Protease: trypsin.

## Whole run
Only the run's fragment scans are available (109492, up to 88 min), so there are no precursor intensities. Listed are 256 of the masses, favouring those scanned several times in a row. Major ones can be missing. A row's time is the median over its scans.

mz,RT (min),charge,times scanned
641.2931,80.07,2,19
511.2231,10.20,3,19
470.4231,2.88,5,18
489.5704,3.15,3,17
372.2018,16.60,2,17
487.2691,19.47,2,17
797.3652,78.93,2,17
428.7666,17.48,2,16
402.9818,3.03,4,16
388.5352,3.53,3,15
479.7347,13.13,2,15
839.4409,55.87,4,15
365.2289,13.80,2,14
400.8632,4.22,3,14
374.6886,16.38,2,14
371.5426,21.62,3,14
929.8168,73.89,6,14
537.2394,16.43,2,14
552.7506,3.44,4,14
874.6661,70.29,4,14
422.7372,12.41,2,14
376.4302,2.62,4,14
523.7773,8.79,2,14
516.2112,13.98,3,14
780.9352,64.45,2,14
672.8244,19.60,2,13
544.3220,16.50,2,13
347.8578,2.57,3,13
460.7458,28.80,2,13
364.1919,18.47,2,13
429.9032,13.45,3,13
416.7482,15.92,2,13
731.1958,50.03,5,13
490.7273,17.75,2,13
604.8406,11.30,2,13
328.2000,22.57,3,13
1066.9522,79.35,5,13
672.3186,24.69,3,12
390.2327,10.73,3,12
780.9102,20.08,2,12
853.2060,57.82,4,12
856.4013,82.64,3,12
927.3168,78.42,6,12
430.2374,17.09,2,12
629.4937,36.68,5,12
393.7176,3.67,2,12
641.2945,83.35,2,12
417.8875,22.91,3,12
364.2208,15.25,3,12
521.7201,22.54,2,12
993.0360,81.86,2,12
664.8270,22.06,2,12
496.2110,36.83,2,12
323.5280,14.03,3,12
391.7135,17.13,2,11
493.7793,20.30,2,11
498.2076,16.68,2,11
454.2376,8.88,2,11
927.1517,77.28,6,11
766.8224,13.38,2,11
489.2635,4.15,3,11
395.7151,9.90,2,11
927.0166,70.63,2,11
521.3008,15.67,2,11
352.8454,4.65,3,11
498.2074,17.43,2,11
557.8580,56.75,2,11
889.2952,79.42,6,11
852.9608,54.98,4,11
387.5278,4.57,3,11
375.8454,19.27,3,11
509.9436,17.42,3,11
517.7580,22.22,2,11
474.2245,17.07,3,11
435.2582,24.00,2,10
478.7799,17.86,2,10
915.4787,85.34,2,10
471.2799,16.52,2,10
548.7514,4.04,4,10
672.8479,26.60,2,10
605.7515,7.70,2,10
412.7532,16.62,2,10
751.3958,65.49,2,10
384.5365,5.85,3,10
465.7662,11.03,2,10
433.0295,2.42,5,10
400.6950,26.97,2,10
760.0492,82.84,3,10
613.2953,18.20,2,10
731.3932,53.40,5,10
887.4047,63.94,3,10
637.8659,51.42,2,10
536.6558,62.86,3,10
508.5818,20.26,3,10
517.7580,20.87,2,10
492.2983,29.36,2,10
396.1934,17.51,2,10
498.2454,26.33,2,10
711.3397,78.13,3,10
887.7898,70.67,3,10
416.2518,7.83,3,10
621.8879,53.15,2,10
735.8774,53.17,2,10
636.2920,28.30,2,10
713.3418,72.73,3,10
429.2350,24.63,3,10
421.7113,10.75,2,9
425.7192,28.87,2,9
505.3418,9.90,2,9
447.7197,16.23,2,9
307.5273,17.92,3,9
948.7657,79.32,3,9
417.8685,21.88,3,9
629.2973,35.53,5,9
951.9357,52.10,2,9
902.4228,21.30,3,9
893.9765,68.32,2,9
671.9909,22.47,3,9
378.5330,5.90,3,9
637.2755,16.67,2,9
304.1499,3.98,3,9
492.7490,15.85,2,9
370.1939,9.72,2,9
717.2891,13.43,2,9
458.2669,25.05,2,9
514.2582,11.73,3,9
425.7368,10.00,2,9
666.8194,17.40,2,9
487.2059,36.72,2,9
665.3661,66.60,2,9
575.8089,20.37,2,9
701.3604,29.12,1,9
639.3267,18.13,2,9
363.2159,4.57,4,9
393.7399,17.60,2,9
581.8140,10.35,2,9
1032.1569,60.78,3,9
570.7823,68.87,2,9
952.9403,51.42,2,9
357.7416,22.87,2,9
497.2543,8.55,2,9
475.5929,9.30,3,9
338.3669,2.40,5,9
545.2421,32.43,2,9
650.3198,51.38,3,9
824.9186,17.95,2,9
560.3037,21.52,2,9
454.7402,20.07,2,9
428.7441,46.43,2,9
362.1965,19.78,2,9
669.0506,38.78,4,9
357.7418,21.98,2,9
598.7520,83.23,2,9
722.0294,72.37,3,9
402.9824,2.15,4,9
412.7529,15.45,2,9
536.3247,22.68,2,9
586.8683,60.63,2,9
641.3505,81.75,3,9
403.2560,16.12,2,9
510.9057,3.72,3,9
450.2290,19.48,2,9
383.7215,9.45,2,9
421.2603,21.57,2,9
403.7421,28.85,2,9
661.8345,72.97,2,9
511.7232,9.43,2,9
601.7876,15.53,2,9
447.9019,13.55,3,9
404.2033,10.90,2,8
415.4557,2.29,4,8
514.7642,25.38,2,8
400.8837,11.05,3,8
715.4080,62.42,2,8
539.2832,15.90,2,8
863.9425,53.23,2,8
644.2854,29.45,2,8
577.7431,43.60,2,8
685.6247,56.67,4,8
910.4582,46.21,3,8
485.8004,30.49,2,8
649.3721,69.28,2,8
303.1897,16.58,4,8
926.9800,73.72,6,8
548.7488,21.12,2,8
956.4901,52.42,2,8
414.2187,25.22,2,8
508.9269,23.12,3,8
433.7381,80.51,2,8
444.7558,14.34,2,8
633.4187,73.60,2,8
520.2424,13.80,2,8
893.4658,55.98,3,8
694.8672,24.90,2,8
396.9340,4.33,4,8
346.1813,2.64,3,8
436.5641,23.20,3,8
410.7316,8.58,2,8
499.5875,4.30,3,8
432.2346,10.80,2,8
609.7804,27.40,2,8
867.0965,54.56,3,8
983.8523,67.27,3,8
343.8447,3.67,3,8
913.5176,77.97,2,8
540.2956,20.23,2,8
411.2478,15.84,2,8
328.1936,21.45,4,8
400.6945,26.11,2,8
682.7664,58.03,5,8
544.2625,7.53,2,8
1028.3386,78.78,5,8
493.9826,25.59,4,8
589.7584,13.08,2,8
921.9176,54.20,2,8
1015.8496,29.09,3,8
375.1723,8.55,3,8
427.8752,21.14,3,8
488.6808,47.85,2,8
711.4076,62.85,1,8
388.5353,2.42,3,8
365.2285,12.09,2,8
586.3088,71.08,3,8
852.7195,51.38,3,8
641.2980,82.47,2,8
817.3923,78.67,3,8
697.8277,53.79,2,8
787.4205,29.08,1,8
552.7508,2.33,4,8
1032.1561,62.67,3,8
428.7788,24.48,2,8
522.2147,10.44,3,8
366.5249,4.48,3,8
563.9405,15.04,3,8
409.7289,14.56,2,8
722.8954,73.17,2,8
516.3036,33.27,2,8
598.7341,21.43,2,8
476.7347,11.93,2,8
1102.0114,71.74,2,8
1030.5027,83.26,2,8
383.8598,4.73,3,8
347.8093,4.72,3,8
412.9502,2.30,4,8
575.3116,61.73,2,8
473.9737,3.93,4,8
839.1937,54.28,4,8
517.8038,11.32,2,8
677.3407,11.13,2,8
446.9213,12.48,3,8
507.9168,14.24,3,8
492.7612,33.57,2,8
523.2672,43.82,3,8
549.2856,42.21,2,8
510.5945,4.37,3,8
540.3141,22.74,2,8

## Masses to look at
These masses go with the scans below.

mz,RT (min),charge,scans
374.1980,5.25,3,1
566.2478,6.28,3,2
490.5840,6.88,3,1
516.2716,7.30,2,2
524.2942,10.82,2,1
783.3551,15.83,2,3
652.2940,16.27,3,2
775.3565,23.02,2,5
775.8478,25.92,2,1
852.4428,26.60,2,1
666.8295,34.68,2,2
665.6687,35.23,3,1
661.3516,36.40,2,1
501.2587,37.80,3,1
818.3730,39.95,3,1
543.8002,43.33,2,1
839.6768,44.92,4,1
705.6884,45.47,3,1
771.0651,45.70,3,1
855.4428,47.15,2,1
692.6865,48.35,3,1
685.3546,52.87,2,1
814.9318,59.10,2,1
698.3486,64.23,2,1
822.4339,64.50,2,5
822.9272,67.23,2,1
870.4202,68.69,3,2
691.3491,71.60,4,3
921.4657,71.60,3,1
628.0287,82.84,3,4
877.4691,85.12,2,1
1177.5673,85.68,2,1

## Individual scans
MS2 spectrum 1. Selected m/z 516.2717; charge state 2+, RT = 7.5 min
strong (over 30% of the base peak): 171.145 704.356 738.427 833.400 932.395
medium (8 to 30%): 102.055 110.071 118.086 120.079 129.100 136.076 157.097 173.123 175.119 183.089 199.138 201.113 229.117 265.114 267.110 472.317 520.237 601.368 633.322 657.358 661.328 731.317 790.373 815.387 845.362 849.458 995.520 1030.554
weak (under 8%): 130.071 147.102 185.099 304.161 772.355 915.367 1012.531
Peaks accounted for: 175.119 [y1] | 304.161 [y2] | 520.237 [y4] | 633.322 [y5] | 704.356 [y6] | 833.400 [y7] | 815.387 [y7-H2O] | 102.055 [imm(E)]
Proposed sequence: VVEALSEER
Estimated confidence: 0.99

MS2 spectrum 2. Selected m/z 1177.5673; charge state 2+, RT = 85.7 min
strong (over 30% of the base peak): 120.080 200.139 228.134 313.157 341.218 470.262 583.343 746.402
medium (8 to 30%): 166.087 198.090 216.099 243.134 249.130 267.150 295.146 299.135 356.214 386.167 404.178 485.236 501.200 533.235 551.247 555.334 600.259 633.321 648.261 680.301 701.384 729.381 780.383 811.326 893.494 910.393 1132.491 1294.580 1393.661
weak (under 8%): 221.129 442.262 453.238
Peaks accounted for: 166.087 [y1] | 313.157 [y2] | 228.134 [b2] | 341.218 [b3] | 470.262 [b4] | 583.343 [b5] | 746.402 [b6] | 893.494 [b7] | 295.146 [y2-H2O] | 453.238 [b4-NH3] | 729.381 [b6-NH3] | 200.139 [a2] | 198.090 [TN-H2O internal] | 216.099 [TN internal] | 243.134 [IE internal] | 404.178 [STNT internal] | 120.080 [imm(F)]
Proposed sequence: NIIELYFDNGNVVSTNTFFF
Estimated confidence: 0.90

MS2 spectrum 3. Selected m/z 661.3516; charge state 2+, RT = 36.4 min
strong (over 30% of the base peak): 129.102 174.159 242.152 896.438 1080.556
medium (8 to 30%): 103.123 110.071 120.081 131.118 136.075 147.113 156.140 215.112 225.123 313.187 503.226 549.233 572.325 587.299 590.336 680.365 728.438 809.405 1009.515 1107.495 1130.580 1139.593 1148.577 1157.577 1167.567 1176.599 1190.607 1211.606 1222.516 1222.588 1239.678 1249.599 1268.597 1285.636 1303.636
Peaks accounted for: 147.113 [y1] | 680.365 [y6] | 809.405 [y7] | 896.438 [y8] | 1009.515 [y9] | 1080.556 [y10] | 242.152 [b2] | 313.187 [b3] | 129.102 [y1-H2O] | 1190.607 [y11-H2O] | 225.123 [b2-NH3] | 1157.577 [b11-H2O] | 136.075 [imm(Y)]
Proposed sequence: IQALSEAEAYVK
Estimated confidence: 0.99

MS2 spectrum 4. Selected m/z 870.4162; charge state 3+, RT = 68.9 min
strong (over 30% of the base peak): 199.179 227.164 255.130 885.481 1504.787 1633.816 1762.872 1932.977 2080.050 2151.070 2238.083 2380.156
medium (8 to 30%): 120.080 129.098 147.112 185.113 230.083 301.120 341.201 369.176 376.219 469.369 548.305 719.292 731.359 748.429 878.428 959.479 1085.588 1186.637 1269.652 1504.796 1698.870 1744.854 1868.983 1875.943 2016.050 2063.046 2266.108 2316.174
Peaks accounted for: none made
Proposed sequence: none found

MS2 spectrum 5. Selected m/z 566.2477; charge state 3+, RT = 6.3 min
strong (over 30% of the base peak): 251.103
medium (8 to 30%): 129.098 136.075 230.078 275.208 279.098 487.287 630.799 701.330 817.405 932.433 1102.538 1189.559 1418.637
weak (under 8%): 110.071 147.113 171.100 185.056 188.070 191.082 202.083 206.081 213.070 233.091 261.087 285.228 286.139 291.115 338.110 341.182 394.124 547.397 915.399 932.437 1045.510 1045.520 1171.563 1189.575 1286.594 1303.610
Peaks accounted for: 147.113 [y1] | 275.208 [y2] | 487.287 [y4] | 817.405 [y7] | 932.433 [y8] | 1045.520 [y9] | 1102.538 [y10] | 1189.575 [y11] | 1303.610 [y12] | 1418.637 [y13] | 279.098 [b2] | 394.124 [b3] | 915.399 [y8-NH3] | 1171.563 [y11-H2O] | 1286.594 [y12-NH3] | 261.087 [b2-H2O] | 251.103 [a2] | 202.083 [NS internal] | 230.078 [DN internal] | 286.139 [GLD internal] | 341.182 [PDK internal] | 136.075 [imm(Y)]
Proposed sequence: DYDNSGLDDNTPDKK
Estimated confidence: 0.99

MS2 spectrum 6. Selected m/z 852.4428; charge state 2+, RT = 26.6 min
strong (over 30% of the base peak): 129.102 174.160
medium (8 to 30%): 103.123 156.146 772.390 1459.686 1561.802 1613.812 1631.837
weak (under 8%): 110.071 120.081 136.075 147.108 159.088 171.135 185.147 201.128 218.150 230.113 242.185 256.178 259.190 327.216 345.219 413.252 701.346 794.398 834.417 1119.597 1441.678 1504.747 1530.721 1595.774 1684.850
Peaks accounted for: none made
Proposed sequence: no reliable match

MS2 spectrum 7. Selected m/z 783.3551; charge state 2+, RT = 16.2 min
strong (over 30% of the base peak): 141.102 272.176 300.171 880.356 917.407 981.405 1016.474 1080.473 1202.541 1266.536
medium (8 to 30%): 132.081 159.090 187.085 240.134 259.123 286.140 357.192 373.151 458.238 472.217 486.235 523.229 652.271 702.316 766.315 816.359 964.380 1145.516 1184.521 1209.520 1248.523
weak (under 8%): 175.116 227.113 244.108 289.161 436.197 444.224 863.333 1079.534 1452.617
Peaks accounted for: 175.116 [y1] | 289.161 [y2] | 436.197 [y3] | 523.229 [y4] | 652.271 [y5] | 766.315 [y6] | 880.356 [y7] | 981.405 [y8] | 1080.473 [y9] | 1209.520 [y10] | 1266.536 [y11] | 1452.617 [y12] | 300.171 [b2] | 357.192 [b3] | 486.235 [b4] | 702.316 [y6-CH4SO] | 816.359 [y7-CH4SO] | 863.333 [y7-NH3] | 917.407 [y8-CH4SO] | 964.380 [y8-NH3] | 1016.474 [y9-CH4SO] | 1145.516 [y10-CH4SO] | 1202.541 [y11-CH4SO] | 1248.523 [y11-H2O] | 272.176 [a2] | 458.238 [a4] | 244.108 [WG internal] | 286.140 [GEV internal] | 373.151 [WGE internal] | 472.217 [WGEV internal] | 159.090 [imm(W)]
Proposed sequence: LWGEVTNNESM[Oxidation]NR
Estimated confidence: 0.99

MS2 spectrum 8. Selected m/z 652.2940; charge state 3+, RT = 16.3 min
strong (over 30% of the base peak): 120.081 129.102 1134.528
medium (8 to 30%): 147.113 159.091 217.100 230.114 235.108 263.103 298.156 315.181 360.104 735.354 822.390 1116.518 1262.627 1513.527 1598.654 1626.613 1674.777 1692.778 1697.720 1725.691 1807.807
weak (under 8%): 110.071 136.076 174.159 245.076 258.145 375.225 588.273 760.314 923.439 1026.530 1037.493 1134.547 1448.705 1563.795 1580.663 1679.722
Peaks accounted for: 147.113 [y1] | 375.225 [y3] | 735.354 [y7] | 822.390 [y8] | 923.439 [y9] | 1134.528 [y11] | 1262.627 [y12] | 1448.705 [y13] | 1692.778 [y15] | 1807.807 [y16] | 263.103 [b2] | 1580.663 [b14] | 1679.722 [b15] | 129.102 [y1-H2O] | 258.145 [y2-H2O] | 1116.518 [y11-H2O] | 1674.777 [y15-H2O] | 235.108 [a2] | 245.076 [DE internal] | 315.181 [WK internal] | 360.104 [DED internal] | 120.081 [imm(F)] | 159.091 [imm(W)]
Proposed sequence: FDEDWKPNTSGTSDVEK
Estimated confidence: 0.99

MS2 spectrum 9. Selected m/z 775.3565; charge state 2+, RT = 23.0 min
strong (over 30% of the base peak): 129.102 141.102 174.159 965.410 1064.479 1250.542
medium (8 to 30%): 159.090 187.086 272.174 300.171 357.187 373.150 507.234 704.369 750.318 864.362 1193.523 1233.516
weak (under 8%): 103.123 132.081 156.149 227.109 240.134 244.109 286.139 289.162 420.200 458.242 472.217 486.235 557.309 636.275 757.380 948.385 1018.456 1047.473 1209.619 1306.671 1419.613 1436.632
Against scan 7, this peptide measures about 16.00 Da lighter. Shared peaks include scan 7's b2, b3, b4 and y2. Moved by the same mass: that scan's y3 to 420.200, y4 to 507.234, y5 to 636.275, y6 to 750.318, y7 to 864.362.
Peaks accounted for: 289.162 [y2] | 420.200 [y3] | 507.234 [y4] | 636.275 [y5] | 750.318 [y6] | 864.362 [y7] | 965.410 [y8] | 1064.479 [y9] | 1193.523 [y10] | 1250.542 [y11] | 1436.632 [y12] | 300.171 [b2] | 357.187 [b3] | 486.235 [b4] | 948.385 [y8-NH3] | 1233.516 [y11-NH3] | 272.174 [a2] | 458.242 [a4] | 244.109 [WG internal] | 286.139 [GEV internal] | 373.150 [WGE internal] | 472.217 [WGEV internal] | 159.090 [imm(W)]
Proposed sequence: LWGEVTNNESMNR
Estimated confidence: 0.99

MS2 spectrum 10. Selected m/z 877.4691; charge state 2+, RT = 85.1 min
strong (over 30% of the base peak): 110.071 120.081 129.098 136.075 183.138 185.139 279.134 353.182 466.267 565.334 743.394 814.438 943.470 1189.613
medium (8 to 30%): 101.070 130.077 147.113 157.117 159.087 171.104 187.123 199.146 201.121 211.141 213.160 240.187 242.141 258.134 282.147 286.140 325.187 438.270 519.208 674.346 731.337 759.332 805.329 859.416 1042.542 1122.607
Peaks accounted for: 147.113 [y1] | 743.394 [y6] | 814.438 [y7] | 943.470 [y8] | 1042.542 [y9] | 1189.613 [y10] | 282.147 [b3] | 353.182 [b4] | 466.267 [b5] | 565.334 [b6] | 325.187 [a4] | 438.270 [a5] | 213.160 [LV internal] | 101.070 [imm(Q)] | 120.081 [imm(F)]
Proposed sequence: [Gln->pyro-Glu]-QGLALVFVEAPEEIQK
Estimated confidence: 0.99

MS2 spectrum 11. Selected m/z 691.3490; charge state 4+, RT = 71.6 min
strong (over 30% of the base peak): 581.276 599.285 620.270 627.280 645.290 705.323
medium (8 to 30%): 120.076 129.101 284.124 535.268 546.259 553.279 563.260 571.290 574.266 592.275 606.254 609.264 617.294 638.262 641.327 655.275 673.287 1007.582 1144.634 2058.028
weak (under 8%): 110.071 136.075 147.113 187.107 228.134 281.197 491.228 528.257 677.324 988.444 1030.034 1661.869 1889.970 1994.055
Peaks accounted for: 147.113 [y1] | 1007.582 [y9] | 1144.634 [y10] | 1661.869 [y14] | 1889.970 [y16] | 491.228 [b5] | 606.254 [b6] | 705.323 [b7] | 988.444 [b10] | 129.101 [y1-H2O] | 1994.055 [y18-CH4SO] | 641.327 [b7-CH4SO] | 677.324 [a7] | 110.071 [imm(H)]
Proposed sequence: KGSM[Oxidation]ADVPADLM[Oxidation]EQIHGLETLFTVK
Estimated confidence: 0.90

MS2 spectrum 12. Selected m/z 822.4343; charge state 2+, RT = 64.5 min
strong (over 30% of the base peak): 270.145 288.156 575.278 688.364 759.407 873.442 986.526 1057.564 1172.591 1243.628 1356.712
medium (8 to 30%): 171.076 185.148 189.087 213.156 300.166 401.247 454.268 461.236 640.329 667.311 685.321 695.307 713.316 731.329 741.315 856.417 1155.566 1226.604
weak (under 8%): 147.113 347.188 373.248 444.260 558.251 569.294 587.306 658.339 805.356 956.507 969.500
Peaks accounted for: 147.113 [y1] | 347.188 [y3] | 461.236 [y4] | 575.278 [y5] | 688.364 [y6] | 873.442 [y8] | 986.526 [y9] | 1057.564 [y10] | 1172.591 [y11] | 1243.628 [y12] | 1356.712 [y13] | 189.087 [b2] | 288.156 [b3] | 587.306 [b6] | 658.339 [b7] | 956.507 [b10] | 558.251 [y5-NH3] | 856.417 [y8-NH3] | 969.500 [y9-NH3] | 1155.566 [y11-NH3] | 1226.604 [y12-NH3] | 171.076 [b2-H2O] | 270.145 [b3-H2O] | 454.268 [b5-H2O] | 569.294 [b6-H2O] | 640.329 [b7-H2O]
Proposed sequence: TSVLADALNAINNAEK
Estimated confidence: 0.99

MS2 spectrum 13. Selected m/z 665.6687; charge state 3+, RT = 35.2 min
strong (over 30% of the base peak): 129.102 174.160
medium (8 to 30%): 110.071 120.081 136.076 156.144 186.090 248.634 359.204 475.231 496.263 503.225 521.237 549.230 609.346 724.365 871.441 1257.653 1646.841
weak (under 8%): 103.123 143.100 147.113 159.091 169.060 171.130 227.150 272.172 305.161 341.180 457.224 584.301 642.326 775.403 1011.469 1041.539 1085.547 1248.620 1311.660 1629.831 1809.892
Peaks accounted for: 272.172 [y2] | 359.204 [y3] | 496.263 [y4] | 248.634 [y4^2] | 609.346 [y5] | 724.365 [y6] | 871.441 [y7] | 1041.539 [y9] | 775.403 [y14^2] | 1646.841 [y15] | 1809.892 [y16] | 186.090 [b2] | 1011.469 [b10] | 1629.831 [y15-NH3] | 169.060 [b2-NH3] | 110.071 [imm(H)] | 120.081 [imm(F)] | 136.076 [imm(Y)]
Proposed sequence: ANYPNHSGLGLFDIHSPR
Estimated confidence: 0.99

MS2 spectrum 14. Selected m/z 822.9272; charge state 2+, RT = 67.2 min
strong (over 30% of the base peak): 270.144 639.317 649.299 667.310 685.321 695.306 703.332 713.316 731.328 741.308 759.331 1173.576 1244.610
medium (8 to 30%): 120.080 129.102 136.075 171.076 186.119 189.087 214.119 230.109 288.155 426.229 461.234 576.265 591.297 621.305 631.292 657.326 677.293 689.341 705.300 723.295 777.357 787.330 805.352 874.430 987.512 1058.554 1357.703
Against scan 12, the neutral mass is about 0.99 Da heavier. Recurring here: scan 12's b2, b3 and y4. Shifted by that mass: that scan's y5 to 576.265, y6 to 689.341, y8 to 874.430, y9 to 987.512, y10 to 1058.554.
Peaks accounted for: 461.234 [y4] | 576.265 [y5] | 689.341 [y6] | 874.430 [y8] | 987.512 [y9] | 1058.554 [y10] | 1173.576 [y11] | 1244.610 [y12] | 1357.703 [y13] | 189.087 [b2] | 288.155 [b3] | 129.102 [y1-H2O] | 171.076 [b2-H2O] | 270.144 [b3-H2O]
Proposed sequence: TSVLADALNAIN[Deamidated]NAEK
Estimated confidence: 0.95
Other contenders: TSVLADALNAINN[Deamidated]AEK (0.05)

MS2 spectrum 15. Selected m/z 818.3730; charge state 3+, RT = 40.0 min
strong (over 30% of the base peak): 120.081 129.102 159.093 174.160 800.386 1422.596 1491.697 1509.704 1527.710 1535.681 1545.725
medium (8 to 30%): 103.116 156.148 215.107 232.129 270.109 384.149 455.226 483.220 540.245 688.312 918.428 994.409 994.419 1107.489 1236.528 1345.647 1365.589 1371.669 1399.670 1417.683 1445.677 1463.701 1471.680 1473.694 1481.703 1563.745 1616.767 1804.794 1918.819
Peaks accounted for: 232.129 [y2] | 918.428 [y9] | 994.409 [b8] | 1107.489 [b9] | 1236.528 [b10] | 1365.589 [b11] | 1422.596 [b12] | 1535.681 [b13] | 1804.794 [b16] | 1918.819 [b17] | 1471.680 [b13-CH4SO] | 270.109 [PGD internal] | 384.149 [PGDN internal] | 483.220 [PGDNV internal] | 540.245 [PGDNVG internal] | 120.081 [imm(F)]
Proposed sequence: SVEM[Oxidation]HHEQLEEGLPGDNVGFNV
Estimated confidence: 0.90

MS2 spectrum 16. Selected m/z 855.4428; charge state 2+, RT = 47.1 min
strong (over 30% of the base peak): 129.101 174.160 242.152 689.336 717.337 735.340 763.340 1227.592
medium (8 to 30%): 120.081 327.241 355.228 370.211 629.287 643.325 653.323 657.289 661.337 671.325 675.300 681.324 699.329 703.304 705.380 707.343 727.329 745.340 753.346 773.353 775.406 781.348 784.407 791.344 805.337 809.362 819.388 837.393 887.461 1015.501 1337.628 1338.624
Peaks accounted for: 887.461 [y7] | 1015.501 [y8] | 1227.592 [y10] | 242.152 [b3] | 355.228 [b4] | 129.101 [y1-H2O] | 1337.628 [y11-H2O] | 1338.624 [y11-NH3] | 327.241 [a4] | 120.081 [imm(F)]
Proposed sequence: AGLIQPDQTTFDYIK
Estimated confidence: 0.90

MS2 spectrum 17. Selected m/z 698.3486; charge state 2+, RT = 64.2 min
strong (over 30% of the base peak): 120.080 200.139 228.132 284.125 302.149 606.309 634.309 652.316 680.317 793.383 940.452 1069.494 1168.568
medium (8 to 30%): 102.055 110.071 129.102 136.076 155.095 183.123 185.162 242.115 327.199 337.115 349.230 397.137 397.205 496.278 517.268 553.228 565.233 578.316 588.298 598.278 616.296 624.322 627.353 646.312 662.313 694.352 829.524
Peaks accounted for: 517.268 [y4] | 646.312 [y5] | 793.383 [y6] | 940.452 [y7] | 1069.494 [y8] | 1168.568 [y9] | 228.132 [b2] | 327.199 [b3] | 200.139 [a2] | 553.228 [EFFE internal] | 102.055 [imm(E)] | 120.080 [imm(F)]
Proposed sequence: NLVEFFENEVR
Estimated confidence: 0.99

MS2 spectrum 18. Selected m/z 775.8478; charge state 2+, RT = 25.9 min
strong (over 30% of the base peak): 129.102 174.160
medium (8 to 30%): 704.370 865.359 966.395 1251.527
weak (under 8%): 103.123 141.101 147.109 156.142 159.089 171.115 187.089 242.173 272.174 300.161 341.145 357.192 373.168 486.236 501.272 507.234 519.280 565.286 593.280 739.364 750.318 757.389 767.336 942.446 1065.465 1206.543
Relative to scan 9, this peptide measures about 0.98 Da heavier. Shared peaks include that scan's b3, b4, y4 and y6. Moved by the same mass: scan 9's y8 to 966.395, y9 to 1065.465, y11 to 1251.527.
Peaks accounted for: 507.234 [y4] | 750.318 [y6] | 966.395 [y8] | 1065.465 [y9] | 1251.527 [y11] | 357.192 [b3] | 486.236 [b4] | 272.174 [a2] | 767.336 [prec-NH3^2] | 159.089 [imm(W)]
Proposed sequence: LWGEVTN[Deamidated]NESMNR
Estimated confidence: 0.85
Other contenders: LWGEVTENDSMNR (0.10)

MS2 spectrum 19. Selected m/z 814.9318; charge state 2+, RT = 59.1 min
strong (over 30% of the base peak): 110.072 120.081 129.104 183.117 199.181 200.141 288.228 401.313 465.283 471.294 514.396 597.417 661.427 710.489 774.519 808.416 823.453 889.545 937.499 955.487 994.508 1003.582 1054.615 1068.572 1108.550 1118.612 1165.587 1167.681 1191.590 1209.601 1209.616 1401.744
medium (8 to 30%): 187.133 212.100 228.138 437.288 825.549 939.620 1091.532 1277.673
Peaks accounted for: 471.294 [y4] | 808.416 [y7] | 955.487 [y8] | 1068.572 [y9] | 1401.744 [y12] | 228.138 [b2] | 200.141 [a2] | 120.081 [imm(F)]
Proposed sequence: QVFSVLFYSSPNLK
Estimated confidence: 0.75

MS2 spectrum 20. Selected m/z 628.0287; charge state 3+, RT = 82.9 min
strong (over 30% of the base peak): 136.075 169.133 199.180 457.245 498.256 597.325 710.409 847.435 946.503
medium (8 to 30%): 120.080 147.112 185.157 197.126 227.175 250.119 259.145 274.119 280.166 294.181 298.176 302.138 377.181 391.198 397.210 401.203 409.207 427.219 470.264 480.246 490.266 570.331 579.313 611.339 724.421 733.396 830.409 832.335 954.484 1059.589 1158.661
Peaks accounted for: 147.112 [y1] | 294.181 [y2] | 457.245 [y3] | 570.331 [y4] | 733.396 [y5] | 847.435 [y6] | 946.503 [y7] | 1059.589 [y8] | 1158.661 [y9] | 227.175 [b2] | 724.421 [b7] | 830.409 [y6-NH3] | 199.180 [a2] | 280.166 [PVT-H2O internal] | 298.176 [PVT internal] | 377.181 [VNY internal] | 391.198 [NYI internal] | 401.203 [VTEA internal] | 427.219 [PVTE internal] | 490.266 [LVNY internal] | 498.256 [PVTEA internal] | 597.325 [PVTEAV internal] | 120.080 [imm(F)] | 136.075 [imm(Y)]
Proposed sequence: LIPVTEAVLVNYIYFK
Estimated confidence: 0.99

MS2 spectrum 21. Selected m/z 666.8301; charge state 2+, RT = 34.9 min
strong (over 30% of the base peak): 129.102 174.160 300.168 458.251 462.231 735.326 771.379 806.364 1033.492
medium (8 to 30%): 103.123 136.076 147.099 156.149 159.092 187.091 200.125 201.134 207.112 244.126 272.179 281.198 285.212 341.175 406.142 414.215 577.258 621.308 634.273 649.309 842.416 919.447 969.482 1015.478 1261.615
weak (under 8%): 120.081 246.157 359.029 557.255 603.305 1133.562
Peaks accounted for: 735.326 [y7] | 919.447 [y9] | 1033.492 [y10] | 300.168 [b3] | 414.215 [b4] | 129.102 [y1-H2O] | 1015.478 [y10-H2O]
Proposed sequence: KNGNAISSNDGQK
Estimated confidence: 0.35

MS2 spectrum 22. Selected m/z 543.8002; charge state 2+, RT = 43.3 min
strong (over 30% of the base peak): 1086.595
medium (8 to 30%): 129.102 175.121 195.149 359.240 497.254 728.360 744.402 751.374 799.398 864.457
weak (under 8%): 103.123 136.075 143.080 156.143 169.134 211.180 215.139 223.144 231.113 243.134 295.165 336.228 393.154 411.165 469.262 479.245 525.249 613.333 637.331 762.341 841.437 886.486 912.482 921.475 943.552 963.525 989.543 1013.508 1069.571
Peaks accounted for: none made
Proposed sequence: unassigned

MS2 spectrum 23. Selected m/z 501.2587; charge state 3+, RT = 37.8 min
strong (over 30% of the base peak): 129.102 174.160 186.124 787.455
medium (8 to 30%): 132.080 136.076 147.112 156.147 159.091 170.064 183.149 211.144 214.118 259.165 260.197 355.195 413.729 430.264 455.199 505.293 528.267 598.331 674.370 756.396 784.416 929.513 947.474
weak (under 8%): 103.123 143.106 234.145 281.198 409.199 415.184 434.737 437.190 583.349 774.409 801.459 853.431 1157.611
Peaks accounted for: 147.112 [y1] | 234.145 [y2] | 598.331 [y6] | 784.416 [y7] | 947.474 [y8] | 1157.611 [y10] | 129.102 [y1-H2O] | 136.076 [imm(Y)] | 159.091 [imm(W)]
Proposed sequence: WGTPLYWGHAVSK
Estimated confidence: 0.95

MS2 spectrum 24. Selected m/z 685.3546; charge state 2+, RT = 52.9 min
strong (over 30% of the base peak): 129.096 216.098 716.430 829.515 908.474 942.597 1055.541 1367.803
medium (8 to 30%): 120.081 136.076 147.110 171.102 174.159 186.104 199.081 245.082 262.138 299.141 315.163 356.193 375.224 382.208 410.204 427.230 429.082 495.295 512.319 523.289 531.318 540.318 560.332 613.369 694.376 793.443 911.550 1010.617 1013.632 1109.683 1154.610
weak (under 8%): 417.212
Peaks accounted for: 147.110 [y1] | 262.138 [y2] | 375.224 [y3] | 531.318 [y5] | 694.376 [y6] | 793.443 [y7] | 908.474 [y8] | 1055.541 [y9] | 1154.610 [y10] | 216.098 [b2] | 315.163 [b3] | 120.081 [imm(F)] | 136.076 [imm(Y)]
Proposed sequence: TNVFDVYGVIDK
Estimated confidence: 0.99

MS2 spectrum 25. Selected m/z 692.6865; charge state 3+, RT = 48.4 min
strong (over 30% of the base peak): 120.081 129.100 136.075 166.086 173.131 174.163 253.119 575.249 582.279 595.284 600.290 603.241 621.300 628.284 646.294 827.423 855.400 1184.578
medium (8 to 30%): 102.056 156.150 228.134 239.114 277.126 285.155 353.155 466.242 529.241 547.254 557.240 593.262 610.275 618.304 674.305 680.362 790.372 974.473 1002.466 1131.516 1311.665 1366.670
Peaks accounted for: 790.372 [y14^2] | 228.134 [b2] | 285.155 [b3] | 1366.670 [b13] | 166.086 [y3-H2O^2] | 618.304 [b12-NH3^2] | 102.056 [imm(E)] | 120.081 [imm(F)]
Proposed sequence: VQGVIGEAM[Oxidation]THINTLFSDK
Estimated confidence: 0.60

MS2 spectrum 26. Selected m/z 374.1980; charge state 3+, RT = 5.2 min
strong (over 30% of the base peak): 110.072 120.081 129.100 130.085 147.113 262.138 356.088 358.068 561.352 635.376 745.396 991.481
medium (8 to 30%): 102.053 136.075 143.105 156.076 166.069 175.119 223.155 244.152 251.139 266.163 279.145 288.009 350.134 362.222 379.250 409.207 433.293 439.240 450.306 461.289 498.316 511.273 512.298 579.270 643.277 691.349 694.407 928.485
Peaks accounted for: 147.113 [y1] | 262.138 [y2] | 409.207 [y3] | 643.277 [y5] | 266.163 [b2] | 379.250 [b3] | 130.085 [y1-NH3] | 928.485 [y8-CH4SO] | 362.222 [b3-NH3] | 461.289 [b4-NH3] | 561.352 [b5-CH4SO] | 350.134 [SFD internal] | 110.072 [imm(H)] | 120.081 [imm(F)]
Proposed sequence: KHLVM[Oxidation]SFDK
Estimated confidence: 0.99

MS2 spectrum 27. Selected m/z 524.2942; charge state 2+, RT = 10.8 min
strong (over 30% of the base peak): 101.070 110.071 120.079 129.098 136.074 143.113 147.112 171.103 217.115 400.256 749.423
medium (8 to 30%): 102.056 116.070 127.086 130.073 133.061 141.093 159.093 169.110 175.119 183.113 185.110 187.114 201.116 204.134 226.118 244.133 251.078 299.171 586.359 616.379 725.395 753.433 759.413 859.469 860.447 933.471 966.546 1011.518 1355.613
Peaks accounted for: 147.112 [y1] | 204.134 [y2] | 400.256 [y4] | 586.359 [y6] | 749.423 [y7] | 299.171 [b3] | 859.469 [y8-H2O] | 860.447 [y8-NH3] | 101.070 [imm(Q)] | 136.074 [imm(Y)]
Proposed sequence: VAQYSVPVGK
Estimated confidence: 0.99

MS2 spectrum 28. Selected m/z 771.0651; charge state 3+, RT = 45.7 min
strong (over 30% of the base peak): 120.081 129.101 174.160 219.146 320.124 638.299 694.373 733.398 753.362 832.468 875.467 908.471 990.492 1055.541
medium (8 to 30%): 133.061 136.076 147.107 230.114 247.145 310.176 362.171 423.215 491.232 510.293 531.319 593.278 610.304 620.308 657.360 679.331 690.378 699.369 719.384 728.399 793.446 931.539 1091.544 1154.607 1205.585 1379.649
Peaks accounted for: 310.176 [y2] | 510.293 [y4] | 657.360 [y5] | 728.399 [y6] | 875.467 [y7] | 990.492 [y8] | 1091.544 [y9] | 1205.585 [y10] | 1379.649 [y12] | 733.398 [b7] | 832.468 [b8] | 931.539 [b9] | 129.101 [y1-H2O] | 638.299 [y11-NH3^2] | 120.081 [imm(F)] | 136.076 [imm(Y)]
Proposed sequence: LPVHNTAVVSSNTDFAFSLYK as its M+1 isotope
Estimated confidence: 0.99

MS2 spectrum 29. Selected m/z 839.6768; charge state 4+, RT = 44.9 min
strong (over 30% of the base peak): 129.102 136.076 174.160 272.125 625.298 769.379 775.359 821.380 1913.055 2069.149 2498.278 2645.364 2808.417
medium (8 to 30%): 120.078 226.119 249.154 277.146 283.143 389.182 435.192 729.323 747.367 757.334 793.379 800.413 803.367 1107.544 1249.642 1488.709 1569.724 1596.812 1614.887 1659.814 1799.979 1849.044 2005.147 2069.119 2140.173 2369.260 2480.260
Peaks accounted for: 1799.979 [y18] | 1913.055 [y19] | 2069.149 [y21] | 2140.173 [y22] | 2369.260 [y24] | 2498.278 [y25] | 1249.642 [y25^2] | 2645.364 [y26] | 2808.417 [y27] | 272.125 [b3] | 435.192 [b4] | 129.102 [y1-H2O] | 2005.147 [y21-CH4SO] | 2480.260 [y25-H2O] | 1596.812 [b31-NH3^2] | 136.076 [imm(Y)]
Proposed sequence: DGVYLYFEDNAGVIVNPKGEM[Oxidation]KGSAITGPVAK
Estimated confidence: 0.90

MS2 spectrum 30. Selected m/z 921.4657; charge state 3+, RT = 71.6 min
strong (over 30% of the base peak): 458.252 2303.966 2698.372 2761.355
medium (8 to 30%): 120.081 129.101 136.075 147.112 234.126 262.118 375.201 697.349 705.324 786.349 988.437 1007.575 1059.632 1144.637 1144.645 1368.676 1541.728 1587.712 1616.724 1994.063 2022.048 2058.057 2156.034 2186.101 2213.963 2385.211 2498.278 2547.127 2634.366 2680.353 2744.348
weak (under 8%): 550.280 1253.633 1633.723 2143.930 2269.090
The same neutral mass as scan 11, at another charge and at about the same time. The peaks in common include that scan's b7, b10, y1, y9 and y10.
Peaks accounted for: 147.112 [y1] | 1007.575 [y9] | 1144.637 [y10] | 2058.057 [y18] | 705.324 [b7] | 988.437 [b10] | 2269.090 [b21] | 129.101 [y1-H2O] | 1994.063 [y18-CH4SO] | 120.081 [imm(F)]
Proposed sequence: KGSM[Oxidation]ADVPADLM[Oxidation]EQIHGLETLFTVK
Estimated confidence: 0.90

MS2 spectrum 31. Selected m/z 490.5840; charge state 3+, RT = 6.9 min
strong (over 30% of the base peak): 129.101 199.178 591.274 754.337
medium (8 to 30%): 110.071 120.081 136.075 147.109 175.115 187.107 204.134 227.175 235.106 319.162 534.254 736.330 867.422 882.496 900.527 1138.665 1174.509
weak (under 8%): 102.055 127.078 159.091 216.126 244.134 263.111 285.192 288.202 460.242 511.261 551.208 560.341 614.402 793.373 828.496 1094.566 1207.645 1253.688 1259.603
Peaks accounted for: 460.242 [y4] | 1094.566 [y10] | 1207.645 [y11] | 129.101 [y1-H2O] | 235.106 [a2] | 102.055 [imm(E)] | 110.071 [imm(H)] | 120.081 [imm(F)]
Proposed sequence: DFLSHNAPKPSEK
Estimated confidence: 0.90

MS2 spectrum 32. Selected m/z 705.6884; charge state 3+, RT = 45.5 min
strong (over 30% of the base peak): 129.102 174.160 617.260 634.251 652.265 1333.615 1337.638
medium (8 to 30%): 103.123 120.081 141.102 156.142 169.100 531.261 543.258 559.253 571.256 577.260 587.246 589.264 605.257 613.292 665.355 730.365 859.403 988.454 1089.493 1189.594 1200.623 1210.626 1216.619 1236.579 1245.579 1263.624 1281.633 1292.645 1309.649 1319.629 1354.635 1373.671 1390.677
Peaks accounted for: 730.365 [y6] | 859.403 [y7] | 988.454 [y8] | 1089.493 [y9] | 1236.579 [y10] | 1333.615 [y11] | 169.100 [b2] | 665.355 [b8-H2O] | 141.102 [a2] | 120.081 [imm(F)]
Proposed sequence: PALGGSISVPFTEESSHFPR
Estimated confidence: 0.90

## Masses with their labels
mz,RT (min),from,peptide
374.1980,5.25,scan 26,KHLVM[Oxidation]SFDK
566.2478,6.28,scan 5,DYDNSGLDDNTPDKK
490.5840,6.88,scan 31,DFLSHNAPKPSEK
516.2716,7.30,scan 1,VVEALSEER
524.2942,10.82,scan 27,VAQYSVPVGK
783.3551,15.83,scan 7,LWGEVTNNESM[Oxidation]NR
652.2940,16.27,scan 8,FDEDWKPNTSGTSDVEK
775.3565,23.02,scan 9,LWGEVTNNESMNR
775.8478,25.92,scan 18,LWGEVTN[Deamidated]NESMNR
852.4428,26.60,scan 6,unknown
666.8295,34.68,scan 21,KNGNAISSNDGQK (only a guess)
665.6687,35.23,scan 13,ANYPNHSGLGLFDIHSPR
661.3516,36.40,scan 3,IQALSEAEAYVK
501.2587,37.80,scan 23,WGTPLYWGHAVSK
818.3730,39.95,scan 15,SVEM[Oxidation]HHEQLEEGLPGDNVGFNV
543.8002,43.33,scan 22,unknown
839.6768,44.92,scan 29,DGVYLYFEDNAGVIVNPKGEM[Oxidation]KGSAITGPVAK
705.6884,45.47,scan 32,PALGGSISVPFTEESSHFPR
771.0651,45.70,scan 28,LPVHNTAVVSSNTDFAFSLYK as its M+1 isotope
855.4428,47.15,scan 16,AGLIQPDQTTFDYIK
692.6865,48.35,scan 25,VQGVIGEAM[Oxidation]THINTLFSDK (uncertain)
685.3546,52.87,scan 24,TNVFDVYGVIDK
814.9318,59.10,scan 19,QVFSVLFYSSPNLK (uncertain)
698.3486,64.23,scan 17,NLVEFFENEVR
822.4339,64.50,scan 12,TSVLADALNAINNAEK
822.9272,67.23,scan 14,TSVLADALNAIN[Deamidated]NAEK (site uncertain)
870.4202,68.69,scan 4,unknown
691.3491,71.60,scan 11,KGSM[Oxidation]ADVPADLM[Oxidation]EQIHGLETLFTVK
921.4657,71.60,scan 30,KGSM[Oxidation]ADVPADLM[Oxidation]EQIHGLETLFTVK
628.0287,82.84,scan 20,LIPVTEAVLVNYIYFK
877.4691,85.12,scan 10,[Gln->pyro-Glu]-QGLALVFVEAPEEIQK
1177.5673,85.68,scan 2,NIIELYFDNGNVVSTNTFFF